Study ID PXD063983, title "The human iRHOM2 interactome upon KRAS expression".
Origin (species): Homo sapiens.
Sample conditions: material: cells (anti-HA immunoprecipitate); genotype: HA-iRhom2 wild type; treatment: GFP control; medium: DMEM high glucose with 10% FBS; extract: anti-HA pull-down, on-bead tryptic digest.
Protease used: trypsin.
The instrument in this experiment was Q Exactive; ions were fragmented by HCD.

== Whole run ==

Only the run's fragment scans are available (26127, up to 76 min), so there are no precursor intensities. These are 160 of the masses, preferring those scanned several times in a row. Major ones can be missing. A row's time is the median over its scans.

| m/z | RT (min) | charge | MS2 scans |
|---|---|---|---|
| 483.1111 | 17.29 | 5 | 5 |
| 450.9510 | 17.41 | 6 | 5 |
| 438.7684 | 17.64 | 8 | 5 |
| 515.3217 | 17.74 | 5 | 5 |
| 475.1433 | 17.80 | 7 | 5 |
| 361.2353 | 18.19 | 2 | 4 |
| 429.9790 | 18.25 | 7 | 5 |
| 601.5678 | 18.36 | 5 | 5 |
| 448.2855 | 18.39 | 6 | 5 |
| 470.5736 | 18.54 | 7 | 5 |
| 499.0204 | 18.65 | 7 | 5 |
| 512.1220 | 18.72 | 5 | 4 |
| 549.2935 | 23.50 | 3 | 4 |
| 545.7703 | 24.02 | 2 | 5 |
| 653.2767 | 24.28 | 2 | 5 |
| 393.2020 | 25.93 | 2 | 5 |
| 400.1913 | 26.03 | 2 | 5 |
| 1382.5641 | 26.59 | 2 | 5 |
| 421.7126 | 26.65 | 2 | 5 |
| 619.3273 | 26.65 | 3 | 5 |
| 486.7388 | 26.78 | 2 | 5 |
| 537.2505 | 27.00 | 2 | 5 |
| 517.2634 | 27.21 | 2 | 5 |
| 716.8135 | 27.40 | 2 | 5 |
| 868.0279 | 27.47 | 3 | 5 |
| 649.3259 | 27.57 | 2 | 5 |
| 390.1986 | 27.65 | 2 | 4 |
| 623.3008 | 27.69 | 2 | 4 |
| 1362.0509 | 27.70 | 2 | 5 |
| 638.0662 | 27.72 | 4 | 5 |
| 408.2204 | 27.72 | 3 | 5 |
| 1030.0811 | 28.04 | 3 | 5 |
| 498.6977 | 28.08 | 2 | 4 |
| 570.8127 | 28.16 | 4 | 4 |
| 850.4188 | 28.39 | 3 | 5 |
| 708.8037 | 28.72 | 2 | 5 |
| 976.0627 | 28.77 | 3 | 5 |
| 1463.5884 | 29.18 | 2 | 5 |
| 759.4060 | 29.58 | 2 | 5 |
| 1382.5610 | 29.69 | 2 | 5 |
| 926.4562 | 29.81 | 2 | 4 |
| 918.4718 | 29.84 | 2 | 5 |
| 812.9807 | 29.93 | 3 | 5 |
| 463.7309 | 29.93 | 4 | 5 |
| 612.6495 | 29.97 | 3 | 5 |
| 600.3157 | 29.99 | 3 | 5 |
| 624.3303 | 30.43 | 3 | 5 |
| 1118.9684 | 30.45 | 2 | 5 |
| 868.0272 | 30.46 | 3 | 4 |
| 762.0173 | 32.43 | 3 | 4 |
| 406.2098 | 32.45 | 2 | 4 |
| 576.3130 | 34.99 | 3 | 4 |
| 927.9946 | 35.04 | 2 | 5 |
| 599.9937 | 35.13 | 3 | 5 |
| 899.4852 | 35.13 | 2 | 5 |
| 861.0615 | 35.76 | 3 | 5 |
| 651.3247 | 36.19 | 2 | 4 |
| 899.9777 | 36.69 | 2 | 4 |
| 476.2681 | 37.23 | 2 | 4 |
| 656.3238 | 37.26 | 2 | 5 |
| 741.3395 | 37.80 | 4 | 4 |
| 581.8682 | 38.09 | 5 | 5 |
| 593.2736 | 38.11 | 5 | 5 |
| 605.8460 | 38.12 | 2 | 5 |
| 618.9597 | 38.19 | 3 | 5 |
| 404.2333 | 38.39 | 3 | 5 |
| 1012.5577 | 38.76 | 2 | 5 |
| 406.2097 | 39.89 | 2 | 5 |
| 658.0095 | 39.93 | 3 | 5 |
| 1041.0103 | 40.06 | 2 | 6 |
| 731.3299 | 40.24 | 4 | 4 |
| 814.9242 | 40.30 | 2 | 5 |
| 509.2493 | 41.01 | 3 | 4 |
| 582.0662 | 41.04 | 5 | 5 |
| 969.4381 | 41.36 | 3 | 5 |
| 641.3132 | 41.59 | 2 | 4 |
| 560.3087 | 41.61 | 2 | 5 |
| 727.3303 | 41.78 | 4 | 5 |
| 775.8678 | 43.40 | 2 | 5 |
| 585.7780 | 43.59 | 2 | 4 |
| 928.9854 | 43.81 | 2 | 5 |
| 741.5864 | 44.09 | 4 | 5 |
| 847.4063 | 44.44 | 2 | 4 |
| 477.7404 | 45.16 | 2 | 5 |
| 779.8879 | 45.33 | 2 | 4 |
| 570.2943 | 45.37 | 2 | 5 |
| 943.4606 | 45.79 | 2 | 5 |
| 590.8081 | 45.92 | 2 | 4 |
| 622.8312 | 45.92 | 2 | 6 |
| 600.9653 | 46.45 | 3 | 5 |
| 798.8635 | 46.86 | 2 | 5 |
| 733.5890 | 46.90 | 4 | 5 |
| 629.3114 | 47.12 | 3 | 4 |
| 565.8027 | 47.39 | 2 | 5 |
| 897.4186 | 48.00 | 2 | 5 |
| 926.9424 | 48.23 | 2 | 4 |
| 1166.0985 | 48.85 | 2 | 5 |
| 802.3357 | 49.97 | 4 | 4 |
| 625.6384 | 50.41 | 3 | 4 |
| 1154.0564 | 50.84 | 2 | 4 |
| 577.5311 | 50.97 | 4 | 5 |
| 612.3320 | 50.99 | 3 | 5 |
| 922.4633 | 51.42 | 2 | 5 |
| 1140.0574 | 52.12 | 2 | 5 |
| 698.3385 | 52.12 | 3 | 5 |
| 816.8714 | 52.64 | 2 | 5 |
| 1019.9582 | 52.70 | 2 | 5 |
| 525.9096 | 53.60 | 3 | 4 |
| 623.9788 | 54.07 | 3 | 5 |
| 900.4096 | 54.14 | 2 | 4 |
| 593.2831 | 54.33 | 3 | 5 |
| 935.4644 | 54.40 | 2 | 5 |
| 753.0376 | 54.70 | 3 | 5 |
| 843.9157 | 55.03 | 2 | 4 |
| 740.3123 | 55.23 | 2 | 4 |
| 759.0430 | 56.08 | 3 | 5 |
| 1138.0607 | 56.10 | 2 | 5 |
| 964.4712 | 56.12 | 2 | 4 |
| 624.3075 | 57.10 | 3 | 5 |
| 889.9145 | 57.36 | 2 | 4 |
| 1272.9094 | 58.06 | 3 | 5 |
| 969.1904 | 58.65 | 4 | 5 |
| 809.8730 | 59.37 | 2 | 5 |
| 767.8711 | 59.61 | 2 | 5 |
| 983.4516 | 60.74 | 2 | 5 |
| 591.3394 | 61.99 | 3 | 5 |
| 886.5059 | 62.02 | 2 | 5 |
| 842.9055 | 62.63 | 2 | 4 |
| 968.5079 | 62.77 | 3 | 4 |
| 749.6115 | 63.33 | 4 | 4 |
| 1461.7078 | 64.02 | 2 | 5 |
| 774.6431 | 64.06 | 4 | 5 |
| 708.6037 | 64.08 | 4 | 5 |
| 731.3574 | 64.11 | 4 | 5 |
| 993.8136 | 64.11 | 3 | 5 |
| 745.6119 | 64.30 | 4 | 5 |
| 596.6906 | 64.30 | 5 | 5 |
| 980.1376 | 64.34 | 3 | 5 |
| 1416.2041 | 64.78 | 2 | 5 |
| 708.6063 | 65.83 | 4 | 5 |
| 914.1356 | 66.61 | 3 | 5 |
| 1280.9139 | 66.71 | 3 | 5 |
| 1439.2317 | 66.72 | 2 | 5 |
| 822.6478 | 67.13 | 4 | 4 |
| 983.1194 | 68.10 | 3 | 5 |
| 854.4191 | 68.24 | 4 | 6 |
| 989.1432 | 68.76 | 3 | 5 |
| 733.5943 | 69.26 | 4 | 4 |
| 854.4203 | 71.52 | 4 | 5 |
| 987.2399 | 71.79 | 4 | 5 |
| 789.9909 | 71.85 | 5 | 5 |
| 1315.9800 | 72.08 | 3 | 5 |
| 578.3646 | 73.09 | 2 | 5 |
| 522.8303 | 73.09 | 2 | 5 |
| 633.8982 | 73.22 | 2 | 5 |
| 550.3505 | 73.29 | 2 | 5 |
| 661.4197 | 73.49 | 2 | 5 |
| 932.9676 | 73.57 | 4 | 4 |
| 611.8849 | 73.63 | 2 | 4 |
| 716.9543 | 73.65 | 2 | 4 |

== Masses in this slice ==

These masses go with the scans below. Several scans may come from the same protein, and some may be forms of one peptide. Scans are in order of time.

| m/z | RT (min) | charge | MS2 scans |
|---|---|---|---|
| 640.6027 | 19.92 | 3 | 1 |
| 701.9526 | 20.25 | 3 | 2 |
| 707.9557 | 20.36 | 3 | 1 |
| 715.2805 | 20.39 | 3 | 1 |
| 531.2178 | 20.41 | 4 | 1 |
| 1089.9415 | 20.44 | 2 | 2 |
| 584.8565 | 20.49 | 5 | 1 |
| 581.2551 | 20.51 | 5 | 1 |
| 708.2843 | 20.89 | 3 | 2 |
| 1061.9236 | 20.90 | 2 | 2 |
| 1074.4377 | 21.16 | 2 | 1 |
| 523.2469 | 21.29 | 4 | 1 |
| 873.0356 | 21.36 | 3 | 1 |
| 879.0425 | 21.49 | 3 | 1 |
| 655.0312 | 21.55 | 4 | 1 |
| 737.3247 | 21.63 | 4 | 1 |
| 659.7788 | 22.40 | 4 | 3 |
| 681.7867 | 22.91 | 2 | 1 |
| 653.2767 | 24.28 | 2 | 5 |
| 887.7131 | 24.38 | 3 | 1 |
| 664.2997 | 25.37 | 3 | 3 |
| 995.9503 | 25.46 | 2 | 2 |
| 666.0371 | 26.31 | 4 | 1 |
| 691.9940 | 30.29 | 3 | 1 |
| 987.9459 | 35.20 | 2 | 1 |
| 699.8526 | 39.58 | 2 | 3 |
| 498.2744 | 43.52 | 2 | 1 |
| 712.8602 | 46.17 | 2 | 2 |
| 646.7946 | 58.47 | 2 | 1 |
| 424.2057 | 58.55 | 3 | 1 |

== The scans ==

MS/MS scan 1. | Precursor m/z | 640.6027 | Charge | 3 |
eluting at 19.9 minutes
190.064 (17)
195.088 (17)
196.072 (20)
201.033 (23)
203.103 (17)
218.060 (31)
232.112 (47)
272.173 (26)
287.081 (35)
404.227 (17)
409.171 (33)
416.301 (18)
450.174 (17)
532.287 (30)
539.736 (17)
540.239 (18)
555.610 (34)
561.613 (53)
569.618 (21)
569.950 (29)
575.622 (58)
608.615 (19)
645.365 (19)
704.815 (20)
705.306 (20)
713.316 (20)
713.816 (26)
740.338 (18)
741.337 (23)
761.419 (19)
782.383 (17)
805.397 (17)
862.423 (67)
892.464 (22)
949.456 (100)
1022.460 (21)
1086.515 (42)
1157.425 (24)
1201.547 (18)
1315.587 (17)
Annotation:
  949.456 y8
  862.423 y7
  1086.515 y9
  218.060 b2
  532.287 y4
  713.816 y12-17^2
  713.316 y12-18^2
  645.365 y5
  1201.547 y10
  1315.587 y11
  404.227 y3
  805.397 y6
  190.064 a2
Possible sequences:
* GC[+57.0215]C[+57.0215]VQNDHSGC[+57.0215]IQTQR - 0.99
From: Inactive rhomboid protein 2 (RHBDF2, Q6PJF5)

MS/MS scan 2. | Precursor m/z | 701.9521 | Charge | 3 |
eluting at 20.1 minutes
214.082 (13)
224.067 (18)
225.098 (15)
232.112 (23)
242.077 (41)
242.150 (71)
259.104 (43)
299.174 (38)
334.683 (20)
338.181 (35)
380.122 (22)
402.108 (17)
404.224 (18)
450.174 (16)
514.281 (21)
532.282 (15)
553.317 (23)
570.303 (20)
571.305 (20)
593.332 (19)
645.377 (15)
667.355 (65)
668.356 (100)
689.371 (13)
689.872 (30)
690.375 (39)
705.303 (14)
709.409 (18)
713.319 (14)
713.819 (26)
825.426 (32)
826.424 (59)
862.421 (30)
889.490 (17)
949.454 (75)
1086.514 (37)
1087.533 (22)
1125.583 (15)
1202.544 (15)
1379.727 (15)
Annotation:
  949.454 y8
  242.077 b3-18
  1086.514 y9
  862.421 y7
  404.224 y3
  402.108 b4-18
  532.282 y4
  713.319 y12^2
Possible sequences:
* DSGC[+57.0215]C[+57.0215]VQND[-18.0106]HSGC[+57.0215]IQTQR - 0.25
* D[-18.0106]SGC[+57.0215]C[+57.0215]VQNDHSGC[+57.0215]IQTQR - 0.10
The peaks do not settle the modification site.
From: Inactive rhomboid protein 2 (RHBDF2, Q6PJF5), if the peptide is right

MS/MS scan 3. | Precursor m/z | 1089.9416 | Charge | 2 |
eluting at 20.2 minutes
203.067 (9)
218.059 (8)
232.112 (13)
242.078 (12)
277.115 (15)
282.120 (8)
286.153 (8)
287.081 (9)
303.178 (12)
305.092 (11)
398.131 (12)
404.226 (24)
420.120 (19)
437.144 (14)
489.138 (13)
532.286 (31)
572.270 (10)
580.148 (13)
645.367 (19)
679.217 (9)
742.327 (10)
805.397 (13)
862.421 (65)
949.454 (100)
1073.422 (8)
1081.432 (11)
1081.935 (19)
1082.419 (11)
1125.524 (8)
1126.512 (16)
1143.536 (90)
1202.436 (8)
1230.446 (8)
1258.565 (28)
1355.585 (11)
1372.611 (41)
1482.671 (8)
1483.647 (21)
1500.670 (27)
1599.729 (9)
Against scan 1, this peptide measures about 259.08 Da heavier. Shared peaks include that scan's y3, y4, y5, y6, y7 and y8.
Annotation:
  949.454 y8
  1143.536 y9
  862.421 y7
  1372.611 y11
  532.286 y4
  1258.565 y10
  1500.670 y12
  404.226 y3
  1483.647 y12-17
  420.120 b4
  645.367 y5
  1081.935 precursor-17^2 M+1
  1126.512 y9-17
  805.397 y6
  580.148 b5
  303.178 y2
  242.078 b3-18
  305.092 internal SGC[+57.0215]
  1081.432 precursor-17^2
  1355.585 y11-17
  572.270 y9^2
  742.327 y12-17^2
  203.067 b2
  1599.729 y13
  679.217 b6
  287.081 internal SGC[+57.0215]-18
  218.059 internal GC[+57.0215]
  1202.436 a10
  282.120 internal H[+57.0215]S
  1482.671 y12-18
  1230.446 b10
  1125.524 y9-18
  286.153 y2-17
Possible sequences:
* DSGC[+57.0215]C[+57.0215]VQNDH[+57.0215]SGC[+57.0215]IQTQR - 0.90
From: Inactive rhomboid protein 2 (RHBDF2, Q6PJF5)

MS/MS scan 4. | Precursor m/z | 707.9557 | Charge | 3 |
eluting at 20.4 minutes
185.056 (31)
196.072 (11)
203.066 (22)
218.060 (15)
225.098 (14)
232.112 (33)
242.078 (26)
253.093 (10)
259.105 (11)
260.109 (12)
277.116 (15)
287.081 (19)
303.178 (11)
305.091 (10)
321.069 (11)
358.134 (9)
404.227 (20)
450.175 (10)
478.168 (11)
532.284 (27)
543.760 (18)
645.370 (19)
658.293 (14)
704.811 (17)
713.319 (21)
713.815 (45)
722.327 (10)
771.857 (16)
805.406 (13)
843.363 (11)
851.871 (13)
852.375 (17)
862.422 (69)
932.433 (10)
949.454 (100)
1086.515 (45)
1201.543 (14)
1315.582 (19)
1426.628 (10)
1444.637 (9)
Relative to scan 3, this peptide measures about 57.02 Da lighter. Recurring here: that scan's b2, y2, y3, y4, y5, y6, y7 and y8. Shifted by that mass, divided by the ion's charge: that scan's y9 to 1086.515, y9^2 to 543.760, y10 to 1201.543, y11 to 1315.582.
Annotation:
  949.454 y8
  862.422 y7
  713.815 y12-17^2
  1086.515 y9
  232.112 internal C[+57.0215]V-28
  185.056 b2-18
  532.284 y4
  242.078 b3-18
  203.066 b2
  713.319 y12-18^2
  404.227 y3
  645.370 y5
  1315.582 y11
  287.081 internal SGC[+57.0215]-18
  543.760 y9^2
  852.375 y14^2 M+1
  771.857 y13^2
  218.060 internal GC[+57.0215]
  225.098 internal HS
  1201.543 y10
  658.293 y11^2
  805.406 y6
  851.871 y14^2
  260.109 internal C[+57.0215]V
  321.069 internal C[+57.0215]C[+57.0215]
  843.363 y14-17^2
  303.178 y2
  305.091 internal SGC[+57.0215]
  1426.628 y12-17
  253.093 internal DH
  722.327 y12^2
  932.433 y8-17
  358.134 internal QND
Possible sequences:
* DSGC[+57.0215]C[+57.0215]VQNDHSGC[+57.0215]IQTQR - 0.99
From: Inactive rhomboid protein 2 (RHBDF2, Q6PJF5)

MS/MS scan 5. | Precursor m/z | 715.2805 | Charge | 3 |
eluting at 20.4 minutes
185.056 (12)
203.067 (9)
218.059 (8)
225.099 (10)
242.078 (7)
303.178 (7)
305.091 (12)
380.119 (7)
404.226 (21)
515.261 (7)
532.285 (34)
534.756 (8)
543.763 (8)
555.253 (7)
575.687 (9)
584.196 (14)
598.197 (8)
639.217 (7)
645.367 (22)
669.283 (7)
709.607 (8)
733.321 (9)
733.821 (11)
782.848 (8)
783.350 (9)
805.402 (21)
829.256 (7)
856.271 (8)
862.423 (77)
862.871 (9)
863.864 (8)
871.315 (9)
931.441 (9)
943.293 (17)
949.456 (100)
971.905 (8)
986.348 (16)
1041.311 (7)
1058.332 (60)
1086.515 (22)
Compared with scan 4, the neutral mass is about 21.97 Da heavier. Shared peaks include that scan's y3, y4, y5, y6, y7, y8, y9 and y9^2. Shifted by that mass, divided by the ion's charge: that scan's y11^2 to 669.283, y12^2 to 733.321, y13^2 to 782.848, y14^2 to 862.871.
Annotation:
  949.456 y8
  862.423 y7
  1058.332 b9
  532.285 y4
  645.367 y5
  1086.515 y9
  805.402 y6
  404.226 y3
  305.091 internal SGC[+57.0215]
  185.056 b2-18
  733.821 y12^2 M+1
  225.099 internal HS
  783.350 y13^2 M+1
  733.321 y12^2
  931.441 y8-18
  862.871 y14^2
  203.067 b2
  709.607 precursor-17^3
  534.756 y9-18^2
  782.848 y13^2
  598.197 b10^2
  218.059 internal GC[+57.0215]
  543.763 y9^2
  515.261 y4-17
  303.178 y2
  669.283 y11^2
  380.119 internal QND[+21.9819]
  242.078 b3-18
  1041.311 b9-17
Possible sequences:
* DSGC[+57.0215]C[+57.0215]VQNDHSGC[+57.0215]IQTQR plus a sodium ion in place of a proton (+21.982 Da), site not determined - 0.90
From: Inactive rhomboid protein 2 (RHBDF2, Q6PJF5)

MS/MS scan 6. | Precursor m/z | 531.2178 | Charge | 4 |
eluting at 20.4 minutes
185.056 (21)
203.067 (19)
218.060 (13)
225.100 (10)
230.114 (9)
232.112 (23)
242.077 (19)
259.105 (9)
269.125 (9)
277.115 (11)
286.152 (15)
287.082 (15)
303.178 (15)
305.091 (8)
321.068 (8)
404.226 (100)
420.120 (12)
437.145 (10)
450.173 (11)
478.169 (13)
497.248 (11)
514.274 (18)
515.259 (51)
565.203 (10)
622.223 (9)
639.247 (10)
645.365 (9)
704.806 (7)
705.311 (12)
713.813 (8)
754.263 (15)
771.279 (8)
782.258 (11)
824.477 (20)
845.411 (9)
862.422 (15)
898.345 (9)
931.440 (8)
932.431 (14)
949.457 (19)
Same neutral mass as scan 4, at another charge and at about the same time. The peaks in common include that scan's b2, y2, y3, y5, y7 and y8.
Annotation:
  404.226 y3
  515.259 y4-17
  185.056 b2-18
  949.457 y8
  203.067 b2
  242.077 b3-18
  514.274 y4-18
  287.082 internal SGC[+57.0215]-18
  303.178 y2
  862.422 y7
  286.152 y2-17
  932.431 y8-17
  218.060 internal GC[+57.0215]
  420.120 b4
  225.100 internal HS
  645.365 y5
  230.114 internal QT
  321.068 internal C[+57.0215]C[+57.0215]
  713.813 y12-17^2
  305.091 internal SGC[+57.0215]
  931.440 y8-18
Possible sequences:
* DSGC[+57.0215]C[+57.0215]VQNDHSGC[+57.0215]IQTQR - 0.90
From: Inactive rhomboid protein 2 (RHBDF2, Q6PJF5)

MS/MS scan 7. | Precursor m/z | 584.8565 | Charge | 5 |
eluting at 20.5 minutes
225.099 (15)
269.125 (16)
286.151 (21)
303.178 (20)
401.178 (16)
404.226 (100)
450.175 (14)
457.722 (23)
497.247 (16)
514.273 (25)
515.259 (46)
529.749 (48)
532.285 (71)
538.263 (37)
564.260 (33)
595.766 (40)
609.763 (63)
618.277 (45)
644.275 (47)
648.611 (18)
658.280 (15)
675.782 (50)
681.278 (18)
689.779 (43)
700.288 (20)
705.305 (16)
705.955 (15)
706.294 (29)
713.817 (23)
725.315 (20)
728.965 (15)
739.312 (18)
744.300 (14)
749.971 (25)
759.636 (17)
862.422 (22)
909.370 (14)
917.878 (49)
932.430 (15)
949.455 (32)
Against scan 3, this peptide measures about 741.38 Da heavier. Recurring here: that scan's y2, y3, y4, y7 and y8.
Annotation:
  404.226 y3
  532.285 y4
  609.763 b10^2
  917.878 b15^2
  529.749 b9^2
  515.259 y4-17
  689.779 b11^2
  949.455 y8
  706.294 b18^3 M+1
  514.273 y4-18
  457.722 b7^2
  713.817 y12-17^2
  862.422 y7
  286.151 b2
  303.178 y2
  739.312 b12^2
  269.125 b2-17
  401.178 b3
  705.955 b18^3
  225.099 internal HS
  932.430 y8-17
  909.370 b15-17^2
Possible sequences:
* ERDLERDSGC[+57.0215]C[+57.0215]VQNDHSGC[+57.0215]IQTQR - 0.99
From: Inactive rhomboid protein 2 (RHBDF2, Q6PJF5)

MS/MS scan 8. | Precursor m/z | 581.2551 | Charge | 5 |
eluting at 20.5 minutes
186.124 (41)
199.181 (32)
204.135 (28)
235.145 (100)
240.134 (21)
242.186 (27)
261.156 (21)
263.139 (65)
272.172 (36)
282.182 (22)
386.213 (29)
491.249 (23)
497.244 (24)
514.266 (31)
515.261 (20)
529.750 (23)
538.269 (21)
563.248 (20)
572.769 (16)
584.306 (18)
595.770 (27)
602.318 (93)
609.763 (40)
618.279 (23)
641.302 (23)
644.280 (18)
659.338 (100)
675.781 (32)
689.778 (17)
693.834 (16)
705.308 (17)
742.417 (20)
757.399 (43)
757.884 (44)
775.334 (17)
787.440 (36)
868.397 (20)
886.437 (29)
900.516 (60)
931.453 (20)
Annotation:
  609.763 b10^2
  514.266 b4
  386.213 y3
  497.244 b4-17
  529.750 b9^2
  931.453 y8
  689.778 b11^2
Possible sequences:
* ERDLERDSGC[+57.0215]C[+57.0215]VQNDHSGC[+57.0215]IQT[-18.0106]QR - 0.35
From: Inactive rhomboid protein 2 (RHBDF2, Q6PJF5), if the peptide is right

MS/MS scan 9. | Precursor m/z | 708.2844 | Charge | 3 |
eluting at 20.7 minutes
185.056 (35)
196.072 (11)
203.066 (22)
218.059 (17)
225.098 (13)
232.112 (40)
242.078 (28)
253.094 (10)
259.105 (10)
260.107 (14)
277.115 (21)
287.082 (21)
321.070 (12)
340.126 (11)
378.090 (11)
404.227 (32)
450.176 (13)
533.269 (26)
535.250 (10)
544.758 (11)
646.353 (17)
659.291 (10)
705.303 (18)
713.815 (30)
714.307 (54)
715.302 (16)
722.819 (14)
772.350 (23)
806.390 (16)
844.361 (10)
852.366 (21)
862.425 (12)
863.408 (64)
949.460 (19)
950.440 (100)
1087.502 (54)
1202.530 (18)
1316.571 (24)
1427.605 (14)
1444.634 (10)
Compared with scan 4, the neutral mass is about 0.99 Da heavier. The peaks in common include scan 4's b2 and y3. Moved by the same mass: that scan's y4 to 533.269, y5 to 646.353, y6 to 806.390, y7 to 863.408, y8 to 950.440.
Annotation:
  950.440 y8
  863.408 y7
  714.307 y12-17^2
  1087.502 y9
  232.112 internal C[+57.0215]V-28
  185.056 b2-18
  404.227 y3
  713.815 y12-18^2
  242.078 b3-18
  533.269 y4
  1316.571 y11
  772.350 y13^2
  203.066 b2
  852.366 y14^2
  1202.530 y10
  646.353 y5
  218.059 internal GC[+57.0215]
  806.390 y6
  260.107 internal C[+57.0215]V
  1427.605 y12-17
  722.819 y12^2
  225.098 internal HS
  321.070 internal C[+57.0215]C[+57.0215]
  378.090 internal GC[+57.0215]C[+57.0215]
  340.126 internal DHS
  535.250 y9-18^2
  253.094 internal DH
  1444.634 y12
Possible sequences:
* DSGC[+57.0215]C[+57.0215]VQNDHSGC[+57.0215]IQ[+0.9840]TQR - 0.95
From: Inactive rhomboid protein 2 (RHBDF2, Q6PJF5)

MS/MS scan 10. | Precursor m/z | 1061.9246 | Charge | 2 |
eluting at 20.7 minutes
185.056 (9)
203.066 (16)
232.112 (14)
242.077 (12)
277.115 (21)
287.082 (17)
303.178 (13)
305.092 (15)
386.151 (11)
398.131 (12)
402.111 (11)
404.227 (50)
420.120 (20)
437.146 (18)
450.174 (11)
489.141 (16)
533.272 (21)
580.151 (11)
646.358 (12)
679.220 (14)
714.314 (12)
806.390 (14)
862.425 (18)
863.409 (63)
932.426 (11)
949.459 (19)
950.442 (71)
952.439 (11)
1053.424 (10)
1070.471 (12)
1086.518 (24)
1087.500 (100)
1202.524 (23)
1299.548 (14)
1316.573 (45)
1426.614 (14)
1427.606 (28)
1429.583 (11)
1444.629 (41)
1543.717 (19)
The same neutral mass as scan 9, in a different charge state and at about the same time. Recurring here: that scan's y5, y6, y7, y8, y9, y10, y11 and y12.
Annotation:
  1087.500 y9
  950.442 y8
  863.409 y7
  404.227 y3
  1316.573 y11
  1444.629 y12
  1427.606 y12-17
  1202.524 y10
  533.272 y4
  420.120 b4
  1543.717 y13
  287.082 internal SGC[+57.0215]-18
  203.066 b2
  305.092 internal SGC[+57.0215]
  1299.548 y11-17
  1426.614 y12-18
  679.220 b6
  806.390 y6
  303.178 y2
  242.077 b3-18
  714.314 y12-17^2
  646.358 y5
  1070.471 y9-17
  580.151 b5
  932.426 y8-18
  402.111 b4-18
  1053.424 precursor-17^2
  185.056 b2-18
Possible sequences:
* DSGC[+57.0215]C[+57.0215]VQNDHSGC[+57.0215]IQ[+0.9840]TQR - 0.98
From: Inactive rhomboid protein 2 (RHBDF2, Q6PJF5)

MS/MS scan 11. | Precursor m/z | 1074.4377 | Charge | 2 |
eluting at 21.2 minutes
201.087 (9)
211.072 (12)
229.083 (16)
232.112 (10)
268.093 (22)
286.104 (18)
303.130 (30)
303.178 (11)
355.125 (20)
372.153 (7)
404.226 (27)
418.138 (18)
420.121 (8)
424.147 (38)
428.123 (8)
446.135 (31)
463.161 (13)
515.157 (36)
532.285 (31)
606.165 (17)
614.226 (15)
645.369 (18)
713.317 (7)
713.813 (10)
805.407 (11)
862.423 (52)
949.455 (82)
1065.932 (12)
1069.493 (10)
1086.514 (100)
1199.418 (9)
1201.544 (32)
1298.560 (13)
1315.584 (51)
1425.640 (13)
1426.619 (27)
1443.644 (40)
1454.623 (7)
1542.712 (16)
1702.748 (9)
Relative to scan 4, this peptide measures about 26.02 Da heavier. The peaks in common include that scan's y4, y5, y6, y7, y8, y9, y10 and y11. Shifted by that mass: that scan's b2 to 229.083.
Annotation:
  1086.514 y9
  949.455 y8
  862.423 y7
  1315.584 y11
  1443.644 y12
  1201.544 y10
  446.135 b4
  532.285 y4
  1426.619 y12-17
  404.226 y3
  268.093 b3-18
  286.104 b3
  418.138 a4
  645.369 y5
  606.165 b5
  1542.712 y13
  229.083 b2
  1298.560 y11-17
  1425.640 y12-18
  211.072 b2-18
  1065.932 precursor-17^2
  303.178 y2
  805.407 y6
  1069.493 y9-17
  713.813 y12-17^2
  1702.748 y14
  201.087 a2
  1199.418 b10
  428.123 b4-18
  713.317 y12-18^2
Possible sequences:
* [+26.0157]-DSGC[+57.0215]C[+57.0215]VQNDHSGC[+57.0215]IQTQR - 0.85
From: Inactive rhomboid protein 2 (RHBDF2, Q6PJF5)

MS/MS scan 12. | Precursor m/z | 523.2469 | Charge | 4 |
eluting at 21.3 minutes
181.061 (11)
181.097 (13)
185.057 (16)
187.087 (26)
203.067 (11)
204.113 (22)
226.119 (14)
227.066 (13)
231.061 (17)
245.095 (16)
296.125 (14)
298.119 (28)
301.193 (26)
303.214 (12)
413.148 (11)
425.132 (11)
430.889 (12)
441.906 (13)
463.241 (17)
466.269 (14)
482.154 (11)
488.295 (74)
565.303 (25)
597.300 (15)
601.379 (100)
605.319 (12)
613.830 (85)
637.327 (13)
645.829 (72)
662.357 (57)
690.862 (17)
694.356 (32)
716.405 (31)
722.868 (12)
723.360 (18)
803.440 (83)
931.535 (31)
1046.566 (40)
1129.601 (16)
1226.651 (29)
Annotation:
  601.379 y5
  613.830 y11-64^2
  803.440 y7
  488.295 y4
  645.829 y11^2
  662.357 y12-64^2
  1046.566 y9
  694.356 y12^2
  716.405 y6
  931.535 y8
  1226.651 y11-64
  298.119 b2-17
  301.193 y5^2
  565.303 y10-64^2
  690.862 y13-64^2
  463.241 y12^3
  231.061 internal DD
  1129.601 y10-64
  185.057 internal SD-18
  245.095 internal PM[+15.9949]
  597.300 y10^2
  466.269 y8^2
  722.868 y13^2
  303.214 y2
  430.889 y11^3
  203.067 internal SD
  413.148 b3-17
Possible sequences:
* WQDDTGPPM[+15.9949]DKSDLGQKR - 0.99
From: Inactive rhomboid protein 2 (RHBDF2, Q6PJF5)

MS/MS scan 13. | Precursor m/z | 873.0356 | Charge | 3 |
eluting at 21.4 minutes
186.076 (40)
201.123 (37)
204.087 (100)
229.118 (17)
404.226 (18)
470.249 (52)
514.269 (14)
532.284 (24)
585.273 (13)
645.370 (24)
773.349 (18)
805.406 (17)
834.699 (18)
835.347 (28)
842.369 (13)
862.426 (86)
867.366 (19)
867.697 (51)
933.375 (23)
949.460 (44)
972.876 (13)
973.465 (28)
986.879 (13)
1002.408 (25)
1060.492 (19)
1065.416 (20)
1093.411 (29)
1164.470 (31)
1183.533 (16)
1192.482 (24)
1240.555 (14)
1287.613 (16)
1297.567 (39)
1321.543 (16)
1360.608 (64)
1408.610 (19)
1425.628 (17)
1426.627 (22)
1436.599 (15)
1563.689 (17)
Relative to scan 7, this peptide measures about 303.16 Da lighter. Recurring here: scan 7's y3, y4, y7 and y8.
Annotation:
  862.426 y7
  867.697 precursor-17^3 M+1
  949.460 y8
  1297.567 y11
  201.123 a2
  1093.411 b9
  645.370 y5
  1192.482 b10
  532.284 y4
  933.375 b8
  1426.627 y12 M+1
  1065.416 a9
  1408.610 y12-17
  867.366 precursor-17^3
  404.226 y3
  773.349 b7
  834.699 y21^3
  1425.628 y12
  805.406 y6
  229.118 b2
  1183.533 y10
  514.269 b4
  986.879 b17^2
Possible sequences:
* DLERDSGC[+57.0215]C[+57.0215]VQND[-18.0106]HSGC[+57.0215]IQTQR - 0.85
From: Inactive rhomboid protein 2 (RHBDF2, Q6PJF5)

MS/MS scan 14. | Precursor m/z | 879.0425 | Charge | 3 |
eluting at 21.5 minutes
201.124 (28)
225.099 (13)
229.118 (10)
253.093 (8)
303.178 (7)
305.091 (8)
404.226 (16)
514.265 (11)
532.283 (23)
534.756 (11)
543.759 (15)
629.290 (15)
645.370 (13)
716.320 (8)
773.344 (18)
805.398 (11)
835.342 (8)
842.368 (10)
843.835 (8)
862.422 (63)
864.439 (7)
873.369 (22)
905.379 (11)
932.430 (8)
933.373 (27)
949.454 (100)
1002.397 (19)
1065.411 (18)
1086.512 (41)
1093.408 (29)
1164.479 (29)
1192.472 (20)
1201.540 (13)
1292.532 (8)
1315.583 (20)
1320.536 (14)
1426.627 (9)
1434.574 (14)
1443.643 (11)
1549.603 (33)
Compared with scan 13, this peptide measures about 18.02 Da heavier. Recurring here: that scan's b9, b10, y3, y4, y5, y6, y7 and y8. Moved by the same mass: that scan's y10 to 1201.540, y11 to 1315.583, y12 to 1443.643.
Annotation:
  949.454 y8
  862.422 y7
  1086.512 y9
  1549.603 b13
  1093.408 b9
  1164.479 a10
  201.124 a2
  933.373 b8
  532.283 y4
  873.369 precursor-17^3
  1315.583 y11
  1192.472 b10
  1065.411 a9
  773.344 b7
  404.226 y3
  629.290 b5
  543.759 y9^2
  1434.574 b12
  1320.536 b11
  645.370 y5
  1201.540 y10
  225.099 internal HS
  805.398 y6
  905.379 a8
  1443.643 y12
  534.756 y9-18^2
  514.265 b4
  229.118 b2
  1426.627 y12-17
  305.091 internal SGC[+57.0215]
  932.430 y8-17
  716.320 b6
  1292.532 a11
  843.835 b14^2
  253.093 internal DH
  303.178 y2
Possible sequences:
* DLERDSGC[+57.0215]C[+57.0215]VQNDHSGC[+57.0215]IQTQR - 0.99
From: Inactive rhomboid protein 2 (RHBDF2, Q6PJF5)

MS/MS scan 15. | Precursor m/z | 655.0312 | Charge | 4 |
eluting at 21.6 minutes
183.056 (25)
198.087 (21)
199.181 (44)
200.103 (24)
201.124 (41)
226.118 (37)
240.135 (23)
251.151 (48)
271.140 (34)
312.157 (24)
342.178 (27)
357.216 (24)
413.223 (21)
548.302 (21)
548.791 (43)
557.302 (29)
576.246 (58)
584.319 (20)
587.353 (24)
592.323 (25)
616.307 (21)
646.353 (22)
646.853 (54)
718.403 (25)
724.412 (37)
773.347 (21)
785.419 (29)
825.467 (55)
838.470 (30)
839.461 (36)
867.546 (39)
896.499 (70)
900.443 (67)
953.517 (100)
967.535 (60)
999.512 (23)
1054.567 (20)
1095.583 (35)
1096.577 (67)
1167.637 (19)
Annotation: no assignments
Possible sequences: no reliable match

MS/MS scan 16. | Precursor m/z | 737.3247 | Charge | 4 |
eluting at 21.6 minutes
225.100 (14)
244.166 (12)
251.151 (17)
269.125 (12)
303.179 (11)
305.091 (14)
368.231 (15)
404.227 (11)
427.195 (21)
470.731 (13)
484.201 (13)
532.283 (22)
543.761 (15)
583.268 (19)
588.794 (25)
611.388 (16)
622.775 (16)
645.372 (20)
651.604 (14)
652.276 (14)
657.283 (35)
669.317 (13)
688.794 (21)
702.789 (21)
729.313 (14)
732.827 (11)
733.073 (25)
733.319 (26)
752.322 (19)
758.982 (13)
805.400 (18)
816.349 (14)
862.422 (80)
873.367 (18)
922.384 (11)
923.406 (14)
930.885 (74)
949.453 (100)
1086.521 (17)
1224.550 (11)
Relative to scan 7, the neutral mass is about 26.02 Da heavier. Recurring here: scan 7's y2, y3, y4, y7 and y8. Shifted by that mass, divided by the ion's charge: scan 7's b3 to 427.195, b7^2 to 470.731, b10^2 to 622.775, b11^2 to 702.789, b12^2 to 752.322.
Annotation:
  949.453 y8
  862.422 y7
  930.885 b15^2
  733.319 precursor-17^4 M+1
  733.073 precursor-17^4
  532.283 y4
  702.789 b11^2
  427.195 b3
  645.372 y5
  752.322 b12^2
  805.400 y6
  873.367 b14^2
  1086.521 y9
  622.775 b10^2
  543.761 y9^2
  225.100 internal HS
  816.349 b13^2
  305.091 internal SGC[+57.0215]
  470.731 b7^2
  669.317 b5
  732.827 precursor-18^4
  922.384 b15-17^2
  303.179 y2
  404.227 y3
Possible sequences:
* [+26.0157]-ERDLERDSGC[+57.0215]C[+57.0215]VQNDHSGC[+57.0215]IQTQR - 0.65
From: Inactive rhomboid protein 2 (RHBDF2, Q6PJF5), if the peptide is right

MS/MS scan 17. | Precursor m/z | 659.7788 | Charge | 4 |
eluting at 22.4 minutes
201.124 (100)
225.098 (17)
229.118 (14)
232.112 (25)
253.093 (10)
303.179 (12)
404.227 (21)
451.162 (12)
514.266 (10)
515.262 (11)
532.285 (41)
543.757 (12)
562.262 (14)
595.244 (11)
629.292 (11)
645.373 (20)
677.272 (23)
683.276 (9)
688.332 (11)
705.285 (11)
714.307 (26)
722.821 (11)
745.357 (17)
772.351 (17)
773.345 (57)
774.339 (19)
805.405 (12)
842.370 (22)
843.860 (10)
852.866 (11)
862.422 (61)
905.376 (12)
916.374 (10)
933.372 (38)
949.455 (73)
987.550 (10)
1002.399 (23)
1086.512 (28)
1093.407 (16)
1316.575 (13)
Compared with scan 14, this peptide measures about 0.98 Da heavier. The peaks in common include scan 14's y3, y4, y5, y6, y7, y8, y9 and y9^2. Moved by the same mass: scan 14's y11 to 1316.575.
Annotation:
  201.124 a2
  949.455 y8
  862.422 y7
  773.345 b7
  532.285 y4
  933.372 b8
  1086.512 y9
  714.307 y12-17^2
  404.227 y3
  645.373 y5
  225.098 internal HS
  772.351 y13^2
  1093.407 b9
  229.118 b2
  1316.575 y11
  805.405 y6
  543.757 y9^2
  905.376 a8
  303.179 y2
  515.262 y4-17
  722.821 y12^2
  629.292 b5
  253.093 internal DH
  514.266 b4
  843.860 y14-17^2
Possible sequences:
* DLERDSGC[+57.0215]C[+57.0215]VQN[+0.9840]DHSGC[+57.0215]IQTQR - 0.80
* DLERDSGC[+57.0215]C[+57.0215]VQ[+0.9840]NDHSGC[+57.0215]IQTQR - 0.15
The peaks do not settle the modification site.
From: Inactive rhomboid protein 2 (RHBDF2, Q6PJF5)

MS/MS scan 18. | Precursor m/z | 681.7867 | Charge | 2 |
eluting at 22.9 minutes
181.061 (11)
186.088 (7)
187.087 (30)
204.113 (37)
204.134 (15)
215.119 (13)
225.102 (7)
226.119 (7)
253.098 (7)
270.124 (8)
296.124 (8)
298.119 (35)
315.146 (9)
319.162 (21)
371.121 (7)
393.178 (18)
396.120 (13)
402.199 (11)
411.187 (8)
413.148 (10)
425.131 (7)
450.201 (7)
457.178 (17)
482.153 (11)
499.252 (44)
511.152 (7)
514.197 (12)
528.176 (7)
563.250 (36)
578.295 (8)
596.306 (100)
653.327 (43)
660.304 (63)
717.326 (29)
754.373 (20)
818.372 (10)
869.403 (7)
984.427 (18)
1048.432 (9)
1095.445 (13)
Annotation:
  596.306 y5-64
  660.304 y5
  499.252 y4-64
  653.327 y6-64
  563.250 y4
  298.119 b2-17
  717.326 y6
  319.162 y2
  754.373 y7-64
  984.427 y9-64
  457.178 internal PPM[+15.9949]D
  204.134 y1
  1095.445 b10-64
  402.199 y3-64
  413.148 b3-17
  818.372 y7
  1048.432 y9
  315.146 b2
  528.176 b4-17
  869.403 y8-64
Possible sequences:
* WQDDTGPPM[+15.9949]DK[+57.0215] - 0.70
From: Inactive rhomboid protein 2 (RHBDF2, Q6PJF5), if the peptide is right

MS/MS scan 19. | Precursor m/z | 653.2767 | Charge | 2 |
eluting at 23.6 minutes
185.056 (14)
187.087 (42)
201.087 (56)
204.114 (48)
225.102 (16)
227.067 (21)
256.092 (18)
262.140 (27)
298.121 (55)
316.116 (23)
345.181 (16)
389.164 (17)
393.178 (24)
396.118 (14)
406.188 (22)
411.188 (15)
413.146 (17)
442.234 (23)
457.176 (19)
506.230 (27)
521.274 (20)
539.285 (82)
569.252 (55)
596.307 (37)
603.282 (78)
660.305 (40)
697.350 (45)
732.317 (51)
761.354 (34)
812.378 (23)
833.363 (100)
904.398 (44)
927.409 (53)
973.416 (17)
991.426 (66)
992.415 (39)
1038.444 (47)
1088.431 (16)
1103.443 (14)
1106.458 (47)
Annotation:
  539.285 y5-64
  603.282 y5
  298.121 b2-17
  927.409 y9-64
  697.350 y7-64
  660.305 y6
  596.307 y6-64
  761.354 y7
  506.230 y4
  262.140 y2
  812.378 y8-64
  442.234 y4-64
  413.146 b3-17
  345.181 y3-64
Possible sequences:
* WQDDTGPPM[+15.9949]DK - 0.70
* WQDDTGPP[+15.9949]MDK - 0.05
The peaks do not settle the modification site.
From: Inactive rhomboid protein 2 (RHBDF2, Q6PJF5), if the peptide is right

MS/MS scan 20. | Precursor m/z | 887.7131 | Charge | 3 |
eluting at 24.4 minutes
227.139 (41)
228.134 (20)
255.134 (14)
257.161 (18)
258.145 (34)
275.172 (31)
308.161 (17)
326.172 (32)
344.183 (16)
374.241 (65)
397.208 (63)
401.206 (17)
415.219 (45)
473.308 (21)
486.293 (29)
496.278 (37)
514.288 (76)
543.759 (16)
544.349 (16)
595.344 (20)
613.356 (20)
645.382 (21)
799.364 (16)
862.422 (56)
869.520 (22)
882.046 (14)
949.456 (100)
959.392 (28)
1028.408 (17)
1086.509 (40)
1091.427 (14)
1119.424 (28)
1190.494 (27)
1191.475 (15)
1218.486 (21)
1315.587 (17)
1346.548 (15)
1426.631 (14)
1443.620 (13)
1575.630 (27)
Annotation:
  949.456 y8
  862.422 y7
  227.139 a2
  1086.509 y9
  959.392 b8
  1119.424 b9
  1190.494 a10
  1575.630 b13
  1218.486 b10
  1315.587 y11
  799.364 b7
  543.759 y9^2
  1346.548 b11
  882.046 precursor-17^3
  1091.427 a9
  1426.631 y12-17
  255.134 b2
Possible sequences:
* [+26.0157]-DLERDSGC[+57.0215]C[+57.0215]VQNDHSGC[+57.0215]IQTQR - 0.30
From: Inactive rhomboid protein 2 (RHBDF2, Q6PJF5), if the peptide is right

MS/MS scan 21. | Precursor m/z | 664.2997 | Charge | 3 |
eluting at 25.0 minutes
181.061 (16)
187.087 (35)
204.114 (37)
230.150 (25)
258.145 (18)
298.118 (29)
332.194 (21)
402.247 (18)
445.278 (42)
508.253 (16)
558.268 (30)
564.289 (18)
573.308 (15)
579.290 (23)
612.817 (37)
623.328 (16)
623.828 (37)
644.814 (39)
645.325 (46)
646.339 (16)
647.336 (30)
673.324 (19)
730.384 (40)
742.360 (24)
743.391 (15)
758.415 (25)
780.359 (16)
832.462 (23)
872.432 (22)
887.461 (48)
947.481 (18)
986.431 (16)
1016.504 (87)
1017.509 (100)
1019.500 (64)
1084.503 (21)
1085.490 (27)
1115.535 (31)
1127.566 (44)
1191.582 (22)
Compared with scan 12, the neutral mass is about 99.08 Da lighter. Shifted by that mass, divided by the ion's charge: that scan's y8 to 832.462 (y7 here), y9 to 947.481 (y8 here), y12^2 to 644.814 (y11^2 here), y13^2 to 673.324 (y12^2 here).
Annotation:
  1127.566 y10-64
  445.278 y4
  644.814 y11^2
  612.817 y11-64^2
  647.336 y6
  298.118 b2-17
  832.462 y7
  1191.582 y10
  332.194 y3
  673.324 y12^2
  947.481 y8
  258.145 y2-17
Possible sequences:
* WQDDTGPPM[+15.9949]DK[+57.0215]SDLGQK - 0.65
From: Inactive rhomboid protein 2 (RHBDF2, Q6PJF5), if the peptide is right

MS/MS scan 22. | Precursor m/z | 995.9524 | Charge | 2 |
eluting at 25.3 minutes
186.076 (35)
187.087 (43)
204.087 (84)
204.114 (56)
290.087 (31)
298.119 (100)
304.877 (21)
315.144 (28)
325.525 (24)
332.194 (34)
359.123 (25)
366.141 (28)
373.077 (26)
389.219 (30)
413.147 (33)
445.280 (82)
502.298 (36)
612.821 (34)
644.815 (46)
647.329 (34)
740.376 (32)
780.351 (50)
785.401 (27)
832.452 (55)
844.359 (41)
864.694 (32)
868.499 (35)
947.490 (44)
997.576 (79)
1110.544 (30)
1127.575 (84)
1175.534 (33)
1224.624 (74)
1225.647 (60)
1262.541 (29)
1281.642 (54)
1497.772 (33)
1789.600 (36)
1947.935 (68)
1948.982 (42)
Annotation:
  298.119 b2-17
  1127.575 y10-64
  445.280 y4
  1224.624 y11-64
  832.452 y7
  1281.642 y12-64
  644.815 y11^2
  947.490 y8
  647.329 y6
  332.194 y3
  413.147 b3-17
  315.144 b2
  359.123 internal QDD
Possible sequences:
* WQDDTGPPM[+15.9949]DK[+57.0215]SDLGQK - 0.30
From: Inactive rhomboid protein 2 (RHBDF2, Q6PJF5), if the peptide is right

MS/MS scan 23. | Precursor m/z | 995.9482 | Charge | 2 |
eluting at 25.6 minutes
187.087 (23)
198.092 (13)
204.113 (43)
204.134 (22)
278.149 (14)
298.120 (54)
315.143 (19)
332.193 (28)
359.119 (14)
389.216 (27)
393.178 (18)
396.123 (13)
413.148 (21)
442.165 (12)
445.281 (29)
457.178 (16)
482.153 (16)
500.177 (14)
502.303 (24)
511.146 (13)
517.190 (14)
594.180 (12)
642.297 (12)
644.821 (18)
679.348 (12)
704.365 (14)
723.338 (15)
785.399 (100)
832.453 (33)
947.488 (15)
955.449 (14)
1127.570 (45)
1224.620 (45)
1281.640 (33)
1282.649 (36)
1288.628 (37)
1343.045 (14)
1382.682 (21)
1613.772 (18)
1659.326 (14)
Annotation: no assignments
Possible sequences: unknown

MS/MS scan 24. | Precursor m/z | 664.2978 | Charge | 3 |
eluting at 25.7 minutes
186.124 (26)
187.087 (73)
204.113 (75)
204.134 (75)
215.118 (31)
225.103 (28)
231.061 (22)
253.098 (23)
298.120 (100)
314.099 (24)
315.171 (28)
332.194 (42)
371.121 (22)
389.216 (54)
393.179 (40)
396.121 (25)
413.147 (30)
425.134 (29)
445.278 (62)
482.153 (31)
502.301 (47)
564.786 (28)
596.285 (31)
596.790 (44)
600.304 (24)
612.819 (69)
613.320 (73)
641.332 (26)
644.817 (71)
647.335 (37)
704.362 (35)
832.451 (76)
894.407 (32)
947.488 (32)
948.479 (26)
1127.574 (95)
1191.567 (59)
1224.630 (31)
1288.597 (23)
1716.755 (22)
Annotation: no assignments
Possible sequences: no confident match

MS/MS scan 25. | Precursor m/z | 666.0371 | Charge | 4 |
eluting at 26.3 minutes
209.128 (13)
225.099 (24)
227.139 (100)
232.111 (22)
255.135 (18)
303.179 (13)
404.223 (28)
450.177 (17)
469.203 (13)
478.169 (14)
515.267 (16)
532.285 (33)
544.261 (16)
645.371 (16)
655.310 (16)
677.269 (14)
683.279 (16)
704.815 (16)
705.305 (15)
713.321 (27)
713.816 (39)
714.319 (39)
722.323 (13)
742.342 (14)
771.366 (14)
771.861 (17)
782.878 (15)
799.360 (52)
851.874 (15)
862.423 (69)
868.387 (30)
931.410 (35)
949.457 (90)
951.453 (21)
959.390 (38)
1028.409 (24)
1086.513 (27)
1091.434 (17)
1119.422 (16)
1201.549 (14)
Relative to scan 14, the neutral mass is about 26.01 Da heavier. Shared peaks include that scan's y2, y3, y4, y5, y7, y8, y9 and y10. Shifted by that mass: that scan's b2 to 255.135, b5 to 655.310, b6 to 742.342, b7 to 799.360, b8 to 959.390.
Annotation:
  227.139 a2
  949.457 y8
  862.423 y7
  799.360 b7
  714.319 y12-17^2 M+1
  713.816 y12-17^2
  959.390 b8
  532.285 y4
  404.223 y3
  1086.513 y9
  713.321 y12-18^2
  225.099 internal HS
  255.135 b2
  771.861 y13^2
  1091.434 a9
  645.371 y5
  655.310 b5
  1119.422 b9
  851.874 y14^2
  1201.549 y10
  742.342 b6
  771.366 a7
  303.179 y2
  722.323 y12^2
Possible sequences:
* [+26.0157]-DLERDSGC[+57.0215]C[+57.0215]VQNDHSGC[+57.0215]IQTQR - 0.85
From: Inactive rhomboid protein 2 (RHBDF2, Q6PJF5)

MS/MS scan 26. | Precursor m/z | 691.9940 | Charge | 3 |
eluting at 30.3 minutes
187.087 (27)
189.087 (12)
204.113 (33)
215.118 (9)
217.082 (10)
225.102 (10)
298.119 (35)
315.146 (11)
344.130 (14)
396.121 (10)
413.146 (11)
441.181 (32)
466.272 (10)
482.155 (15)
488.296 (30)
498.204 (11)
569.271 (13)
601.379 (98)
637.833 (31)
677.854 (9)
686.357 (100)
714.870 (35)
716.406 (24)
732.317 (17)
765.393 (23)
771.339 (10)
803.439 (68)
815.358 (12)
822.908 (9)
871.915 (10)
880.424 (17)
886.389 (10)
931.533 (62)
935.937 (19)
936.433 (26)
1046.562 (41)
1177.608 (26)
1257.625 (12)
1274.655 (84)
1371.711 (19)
Against scan 12, the neutral mass is about 16.00 Da lighter. Shared peaks include scan 12's y4, y5, y6, y7, y8, y8^2 and y9. Moved by the same mass, divided by the ion's charge: scan 12's y11^2 to 637.833, y12^2 to 686.357, y13^2 to 714.870.
Annotation:
  686.357 y12^2
  601.379 y5
  1274.655 y11
  803.439 y7
  931.533 y8
  1046.562 y9
  714.870 y13^2
  298.119 b2-17
  441.181 internal PPMD
  637.833 y11^2
  488.296 y4
  1177.608 y10
  936.433 y17-17^2 M+1
  716.406 y6
  765.393 y14^2
  935.937 y17-17^2
  1371.711 y12
  880.424 y16^2
  344.130 internal PMD
  189.087 internal DT-28
  1257.625 y11-17
  315.146 b2
  413.146 b3-17
  466.272 y8^2
  871.915 y16-17^2
  217.082 internal DT
  886.389 b16^2
  822.908 y15^2
Possible sequences:
* WQDDTGPPMDKSDLGQKR - 0.99
From: Inactive rhomboid protein 2 (RHBDF2, Q6PJF5)

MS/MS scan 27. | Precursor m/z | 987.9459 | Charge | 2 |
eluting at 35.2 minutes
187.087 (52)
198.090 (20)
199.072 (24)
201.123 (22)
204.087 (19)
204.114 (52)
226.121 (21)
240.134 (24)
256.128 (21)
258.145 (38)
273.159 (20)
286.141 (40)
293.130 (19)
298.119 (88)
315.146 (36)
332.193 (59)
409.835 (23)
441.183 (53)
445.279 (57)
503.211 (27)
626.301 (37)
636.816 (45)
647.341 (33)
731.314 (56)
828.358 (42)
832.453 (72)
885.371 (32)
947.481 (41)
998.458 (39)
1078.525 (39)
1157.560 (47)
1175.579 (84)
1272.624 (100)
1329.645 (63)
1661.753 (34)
Compared with scan 26, the neutral mass is about 99.08 Da lighter. The peaks in common include scan 26's b2. Moved by the same mass: scan 26's y8 to 832.453 (y7 here), y9 to 947.481 (y8 here), y10 to 1078.525 (y9 here), y11 to 1175.579 (y10 here), y12 to 1272.624 (y11 here).
Annotation:
  1272.624 y11
  298.119 b2-17
  1175.579 y10
  832.453 y7
  1329.645 y12
  332.193 y3
  445.279 y4
  441.183 internal PPMD
  1157.560 y10-18
  636.816 y11^2
  947.481 y8
  286.141 internal DLG
  1078.525 y9
  258.145 y2-17
  626.301 internal PPMDK[+57.0215]
  315.146 b2
  647.341 y6
  503.211 internal DK[+57.0215]SD
  256.128 internal TGP
Possible sequences:
* WQDDTGPPMDK[+57.0215]SDLGQK - 0.70
From: Inactive rhomboid protein 2 (RHBDF2, Q6PJF5), if the peptide is right

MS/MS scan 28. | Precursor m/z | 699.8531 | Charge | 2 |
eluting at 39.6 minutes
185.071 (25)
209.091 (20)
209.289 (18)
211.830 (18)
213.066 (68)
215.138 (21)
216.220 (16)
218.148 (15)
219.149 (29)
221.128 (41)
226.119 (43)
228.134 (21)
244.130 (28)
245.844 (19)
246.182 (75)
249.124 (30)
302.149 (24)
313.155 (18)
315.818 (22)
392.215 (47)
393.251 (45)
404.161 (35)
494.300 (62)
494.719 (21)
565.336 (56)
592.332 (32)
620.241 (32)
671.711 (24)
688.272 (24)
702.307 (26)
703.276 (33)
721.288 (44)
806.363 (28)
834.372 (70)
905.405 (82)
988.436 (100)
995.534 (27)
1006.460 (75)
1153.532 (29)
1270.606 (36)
Annotation:
  988.436 b9-18
  905.405 b8
  1006.460 b9
  246.182 y2
  834.372 b7
  494.300 y4
  565.336 y5
  393.251 y3
  721.288 b6
  226.119 b2-18
  221.128 internal TF-28
  1270.606 y11
  404.161 b3
  703.276 b6-18
  620.241 b5
  249.124 internal TF
  1153.532 b10
  244.130 b2
  995.534 y9
  215.138 internal TL
  494.719 b9-18^2
Possible sequences:
* KDC[+57.0215]SETLATFVK - 0.99
From: Inactive rhomboid protein 2 (RHBDF2, Q6PJF5)

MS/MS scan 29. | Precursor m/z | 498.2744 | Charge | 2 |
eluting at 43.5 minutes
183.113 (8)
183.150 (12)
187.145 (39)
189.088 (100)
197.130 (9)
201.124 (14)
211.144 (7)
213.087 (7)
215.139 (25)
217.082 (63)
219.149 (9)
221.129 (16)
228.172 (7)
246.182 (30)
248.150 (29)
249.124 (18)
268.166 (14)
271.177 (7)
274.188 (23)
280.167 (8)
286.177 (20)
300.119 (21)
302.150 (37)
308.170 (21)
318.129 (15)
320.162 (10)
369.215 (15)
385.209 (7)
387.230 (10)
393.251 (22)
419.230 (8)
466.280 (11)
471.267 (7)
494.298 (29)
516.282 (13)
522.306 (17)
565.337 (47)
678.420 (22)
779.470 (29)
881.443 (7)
Compared with scan 28, this peptide measures about 403.16 Da lighter. Recurring here: that scan's y2, y3, y4 and y5. Shifted by that mass: scan 28's b5 to 217.082 (b2 here), b6 to 318.129 (b3 here).
Annotation:
  189.088 a2
  217.082 b2
  565.337 y5
  187.145 internal TL-28
  302.150 internal ATF-18
  246.182 y2
  494.298 y4
  779.470 y7
  215.139 internal TL
  678.420 y6
  393.251 y3
  300.119 b3-18
  286.177 internal TLA
  249.124 internal TF
  221.129 internal TF-28
  318.129 b3
  268.166 internal TLA-18
  320.162 internal ATF
  197.130 internal TL-18
  419.230 internal ATFV
  228.172 y2-18
Possible sequences:
* SETLATFVK - 0.99
From: Inactive rhomboid protein 2 (RHBDF2, Q6PJF5)

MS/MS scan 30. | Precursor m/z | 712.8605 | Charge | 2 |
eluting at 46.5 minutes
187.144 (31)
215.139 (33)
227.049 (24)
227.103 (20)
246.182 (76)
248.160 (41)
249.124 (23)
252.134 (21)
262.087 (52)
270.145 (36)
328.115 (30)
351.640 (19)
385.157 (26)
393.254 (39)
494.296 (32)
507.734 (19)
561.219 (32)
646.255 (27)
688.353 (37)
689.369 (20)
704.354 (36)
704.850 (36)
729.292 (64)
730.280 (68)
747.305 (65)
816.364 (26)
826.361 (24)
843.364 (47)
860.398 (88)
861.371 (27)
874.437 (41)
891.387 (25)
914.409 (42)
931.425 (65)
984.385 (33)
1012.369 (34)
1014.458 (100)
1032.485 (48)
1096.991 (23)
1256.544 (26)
Against scan 28, the neutral mass is about 26.01 Da heavier. Shared peaks include that scan's y2, y3 and y4. Shifted by that mass: scan 28's b2 to 270.145, b5 to 646.255, b6 to 747.305, b7 to 860.398, b8 to 931.425.
Annotation:
  1014.458 b9-18
  860.398 b7
  246.182 y2
  730.280 b6-17
  747.305 b6
  931.425 b8
  729.292 b6-18
  1032.485 b9
  843.364 b7-17
  914.409 b8-17
  393.254 y3
  704.850 precursor-17^2 M+1
  270.145 b2
  704.354 precursor-17^2
  215.139 internal TL
  494.296 y4
  187.144 internal TL-28
  646.255 b5
  249.124 internal TF
  252.134 b2-18
  507.734 b9-18^2
Possible sequences:
* [+26.0157]-KDC[+57.0215]SETLATFVK - 0.65
From: Inactive rhomboid protein 2 (RHBDF2, Q6PJF5), if the peptide is right

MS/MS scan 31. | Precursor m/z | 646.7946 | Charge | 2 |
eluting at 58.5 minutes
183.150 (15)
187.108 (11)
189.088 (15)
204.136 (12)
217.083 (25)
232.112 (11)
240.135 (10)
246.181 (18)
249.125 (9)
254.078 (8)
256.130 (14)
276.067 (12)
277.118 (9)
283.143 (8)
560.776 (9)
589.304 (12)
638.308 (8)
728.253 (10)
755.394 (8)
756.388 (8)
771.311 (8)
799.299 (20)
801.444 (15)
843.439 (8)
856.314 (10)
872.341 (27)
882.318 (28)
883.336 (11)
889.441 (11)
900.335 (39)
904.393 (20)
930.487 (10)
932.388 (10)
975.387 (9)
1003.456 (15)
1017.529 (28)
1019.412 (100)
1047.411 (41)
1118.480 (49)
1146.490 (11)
Compared with scan 28, this peptide measures about 106.12 Da lighter. The peaks in common include scan 28's y2. Shifted by that mass: that scan's b7 to 728.253 (b6 here), b8 to 799.299 (b7 here), b9 to 900.335 (b8 here), b10 to 1047.411 (b9 here).
Annotation:
  1019.412 a9
  1118.480 a10
  1047.411 b9
  900.335 b8
  882.318 b8-18
  1017.529 y9
  872.341 a8
  799.299 b7
  246.181 y2
  276.067 b2
  1146.490 b10
  728.253 b6
  930.487 y8
Possible sequences:
* DC[+57.0215]SETLATFVK with a sodium ion in place of a proton (+21.982 Da) (unlocalised) - 0.90
From: Inactive rhomboid protein 2 (RHBDF2, Q6PJF5)

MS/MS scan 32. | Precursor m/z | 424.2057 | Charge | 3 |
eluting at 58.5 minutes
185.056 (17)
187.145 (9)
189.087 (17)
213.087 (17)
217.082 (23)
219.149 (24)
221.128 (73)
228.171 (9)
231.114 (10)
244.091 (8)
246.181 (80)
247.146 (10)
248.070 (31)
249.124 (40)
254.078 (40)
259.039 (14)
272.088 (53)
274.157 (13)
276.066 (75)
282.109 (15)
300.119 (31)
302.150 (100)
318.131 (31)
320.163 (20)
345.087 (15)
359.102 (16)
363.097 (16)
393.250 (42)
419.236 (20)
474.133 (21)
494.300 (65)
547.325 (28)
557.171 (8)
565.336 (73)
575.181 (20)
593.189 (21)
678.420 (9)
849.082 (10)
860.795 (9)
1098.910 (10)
Against scan 28, the neutral mass is about 128.10 Da lighter. The peaks in common include that scan's y2, y3, y4 and y5. Shifted by that mass: scan 28's b3 to 276.066 (b2 here), b6 to 593.189 (b5 here).
Annotation:
  302.150 internal ATF-18
  246.181 y2
  276.066 b2
  221.128 internal TF-28
  565.336 y5
  494.300 y4
  393.250 y3
  249.124 internal TF
  248.070 a2
  318.131 internal SET
  300.119 internal SET-18
  547.325 y5-18
  219.149 internal FV-28
  217.082 internal SE
  474.133 b4-18
  593.189 b5
  575.181 b5-18
  320.163 internal ATF
  189.087 internal SE-28
  363.097 b3
  345.087 b3-18
  247.146 internal FV
  231.114 internal TF-18
  678.420 y6
  228.171 y2-18
Possible sequences:
* DC[+57.0215]SETLATFVK - 0.99
From: Inactive rhomboid protein 2 (RHBDF2, Q6PJF5)

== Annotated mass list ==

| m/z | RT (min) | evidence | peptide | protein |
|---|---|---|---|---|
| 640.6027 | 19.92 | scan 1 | GC[+57.0215]C[+57.0215]VQNDHSGC[+57.0215]IQTQR | RHBDF2 |
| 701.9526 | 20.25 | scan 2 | DSGC[+57.0215]C[+57.0215]VQND[-18.0106]HSGC[+57.0215]IQTQR (only a guess) | RHBDF2, if the peptide is right |
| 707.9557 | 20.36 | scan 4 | DSGC[+57.0215]C[+57.0215]VQNDHSGC[+57.0215]IQTQR | RHBDF2 |
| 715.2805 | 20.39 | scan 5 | DSGC[+57.0215]C[+57.0215]VQNDHSGC[+57.0215]IQTQR plus a sodium ion in place of a proton (+21.982 Da), site not determined | RHBDF2 |
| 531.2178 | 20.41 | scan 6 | DSGC[+57.0215]C[+57.0215]VQNDHSGC[+57.0215]IQTQR | RHBDF2 |
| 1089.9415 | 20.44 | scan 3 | DSGC[+57.0215]C[+57.0215]VQNDH[+57.0215]SGC[+57.0215]IQTQR | RHBDF2 |
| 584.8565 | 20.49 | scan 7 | ERDLERDSGC[+57.0215]C[+57.0215]VQNDHSGC[+57.0215]IQTQR | RHBDF2 |
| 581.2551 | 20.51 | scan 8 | ERDLERDSGC[+57.0215]C[+57.0215]VQNDHSGC[+57.0215]IQT[-18.0106]QR (only a guess) | RHBDF2, if the peptide is right |
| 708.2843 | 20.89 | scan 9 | DSGC[+57.0215]C[+57.0215]VQNDHSGC[+57.0215]IQ[+0.9840]TQR | RHBDF2 |
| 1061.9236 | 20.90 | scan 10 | DSGC[+57.0215]C[+57.0215]VQNDHSGC[+57.0215]IQ[+0.9840]TQR | RHBDF2 |
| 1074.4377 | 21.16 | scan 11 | [+26.0157]-DSGC[+57.0215]C[+57.0215]VQNDHSGC[+57.0215]IQTQR | RHBDF2 |
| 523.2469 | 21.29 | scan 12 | WQDDTGPPM[+15.9949]DKSDLGQKR | RHBDF2 |
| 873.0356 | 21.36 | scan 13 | DLERDSGC[+57.0215]C[+57.0215]VQND[-18.0106]HSGC[+57.0215]IQTQR | RHBDF2 |
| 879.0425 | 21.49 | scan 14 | DLERDSGC[+57.0215]C[+57.0215]VQNDHSGC[+57.0215]IQTQR | RHBDF2 |
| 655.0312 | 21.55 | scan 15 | unknown | - |
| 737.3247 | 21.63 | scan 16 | [+26.0157]-ERDLERDSGC[+57.0215]C[+57.0215]VQNDHSGC[+57.0215]IQTQR (uncertain) | RHBDF2, if the peptide is right |
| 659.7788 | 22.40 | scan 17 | DLERDSGC[+57.0215]C[+57.0215]VQN[+0.9840]DHSGC[+57.0215]IQTQR (site uncertain) | RHBDF2 |
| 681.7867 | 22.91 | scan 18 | WQDDTGPPM[+15.9949]DK[+57.0215] (uncertain) | RHBDF2, if the peptide is right |
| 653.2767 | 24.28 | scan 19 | WQDDTGPPM[+15.9949]DK (uncertain) | RHBDF2, if the peptide is right |
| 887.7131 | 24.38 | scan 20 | [+26.0157]-DLERDSGC[+57.0215]C[+57.0215]VQNDHSGC[+57.0215]IQTQR (only a guess) | RHBDF2, if the peptide is right |
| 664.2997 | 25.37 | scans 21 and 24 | WQDDTGPPM[+15.9949]DK[+57.0215]SDLGQK (uncertain) | RHBDF2, if the peptide is right |
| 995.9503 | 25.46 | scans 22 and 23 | WQDDTGPPM[+15.9949]DK[+57.0215]SDLGQK (only a guess) | RHBDF2, if the peptide is right |
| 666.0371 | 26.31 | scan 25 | [+26.0157]-DLERDSGC[+57.0215]C[+57.0215]VQNDHSGC[+57.0215]IQTQR | RHBDF2 |
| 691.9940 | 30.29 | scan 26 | WQDDTGPPMDKSDLGQKR | RHBDF2 |
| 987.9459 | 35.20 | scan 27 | WQDDTGPPMDK[+57.0215]SDLGQK (uncertain) | RHBDF2, if the peptide is right |
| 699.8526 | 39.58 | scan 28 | KDC[+57.0215]SETLATFVK | RHBDF2 |
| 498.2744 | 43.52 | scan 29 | SETLATFVK | RHBDF2 |
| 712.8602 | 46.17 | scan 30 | [+26.0157]-KDC[+57.0215]SETLATFVK (uncertain) | RHBDF2, if the peptide is right |
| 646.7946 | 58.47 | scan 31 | DC[+57.0215]SETLATFVK and a sodium ion in place of a proton (+21.982 Da), position not fixed by the fragments | RHBDF2 |
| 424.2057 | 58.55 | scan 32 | DC[+57.0215]SETLATFVK | RHBDF2 |

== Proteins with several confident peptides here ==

- Scans 1, 3, 4, 5, 6, 7, 9, 10, 11, 12, 13, 14, 17, 25, 26, 28, 29, 31 and 32: 8 peptides of Inactive rhomboid protein 2 (RHBDF2, Q6PJF5). These scans cover residues 490-543 of its 856 residues. Scans 2, 8, 16, 18, 19, 20, 21, 22, 27 and 30 may belong here too.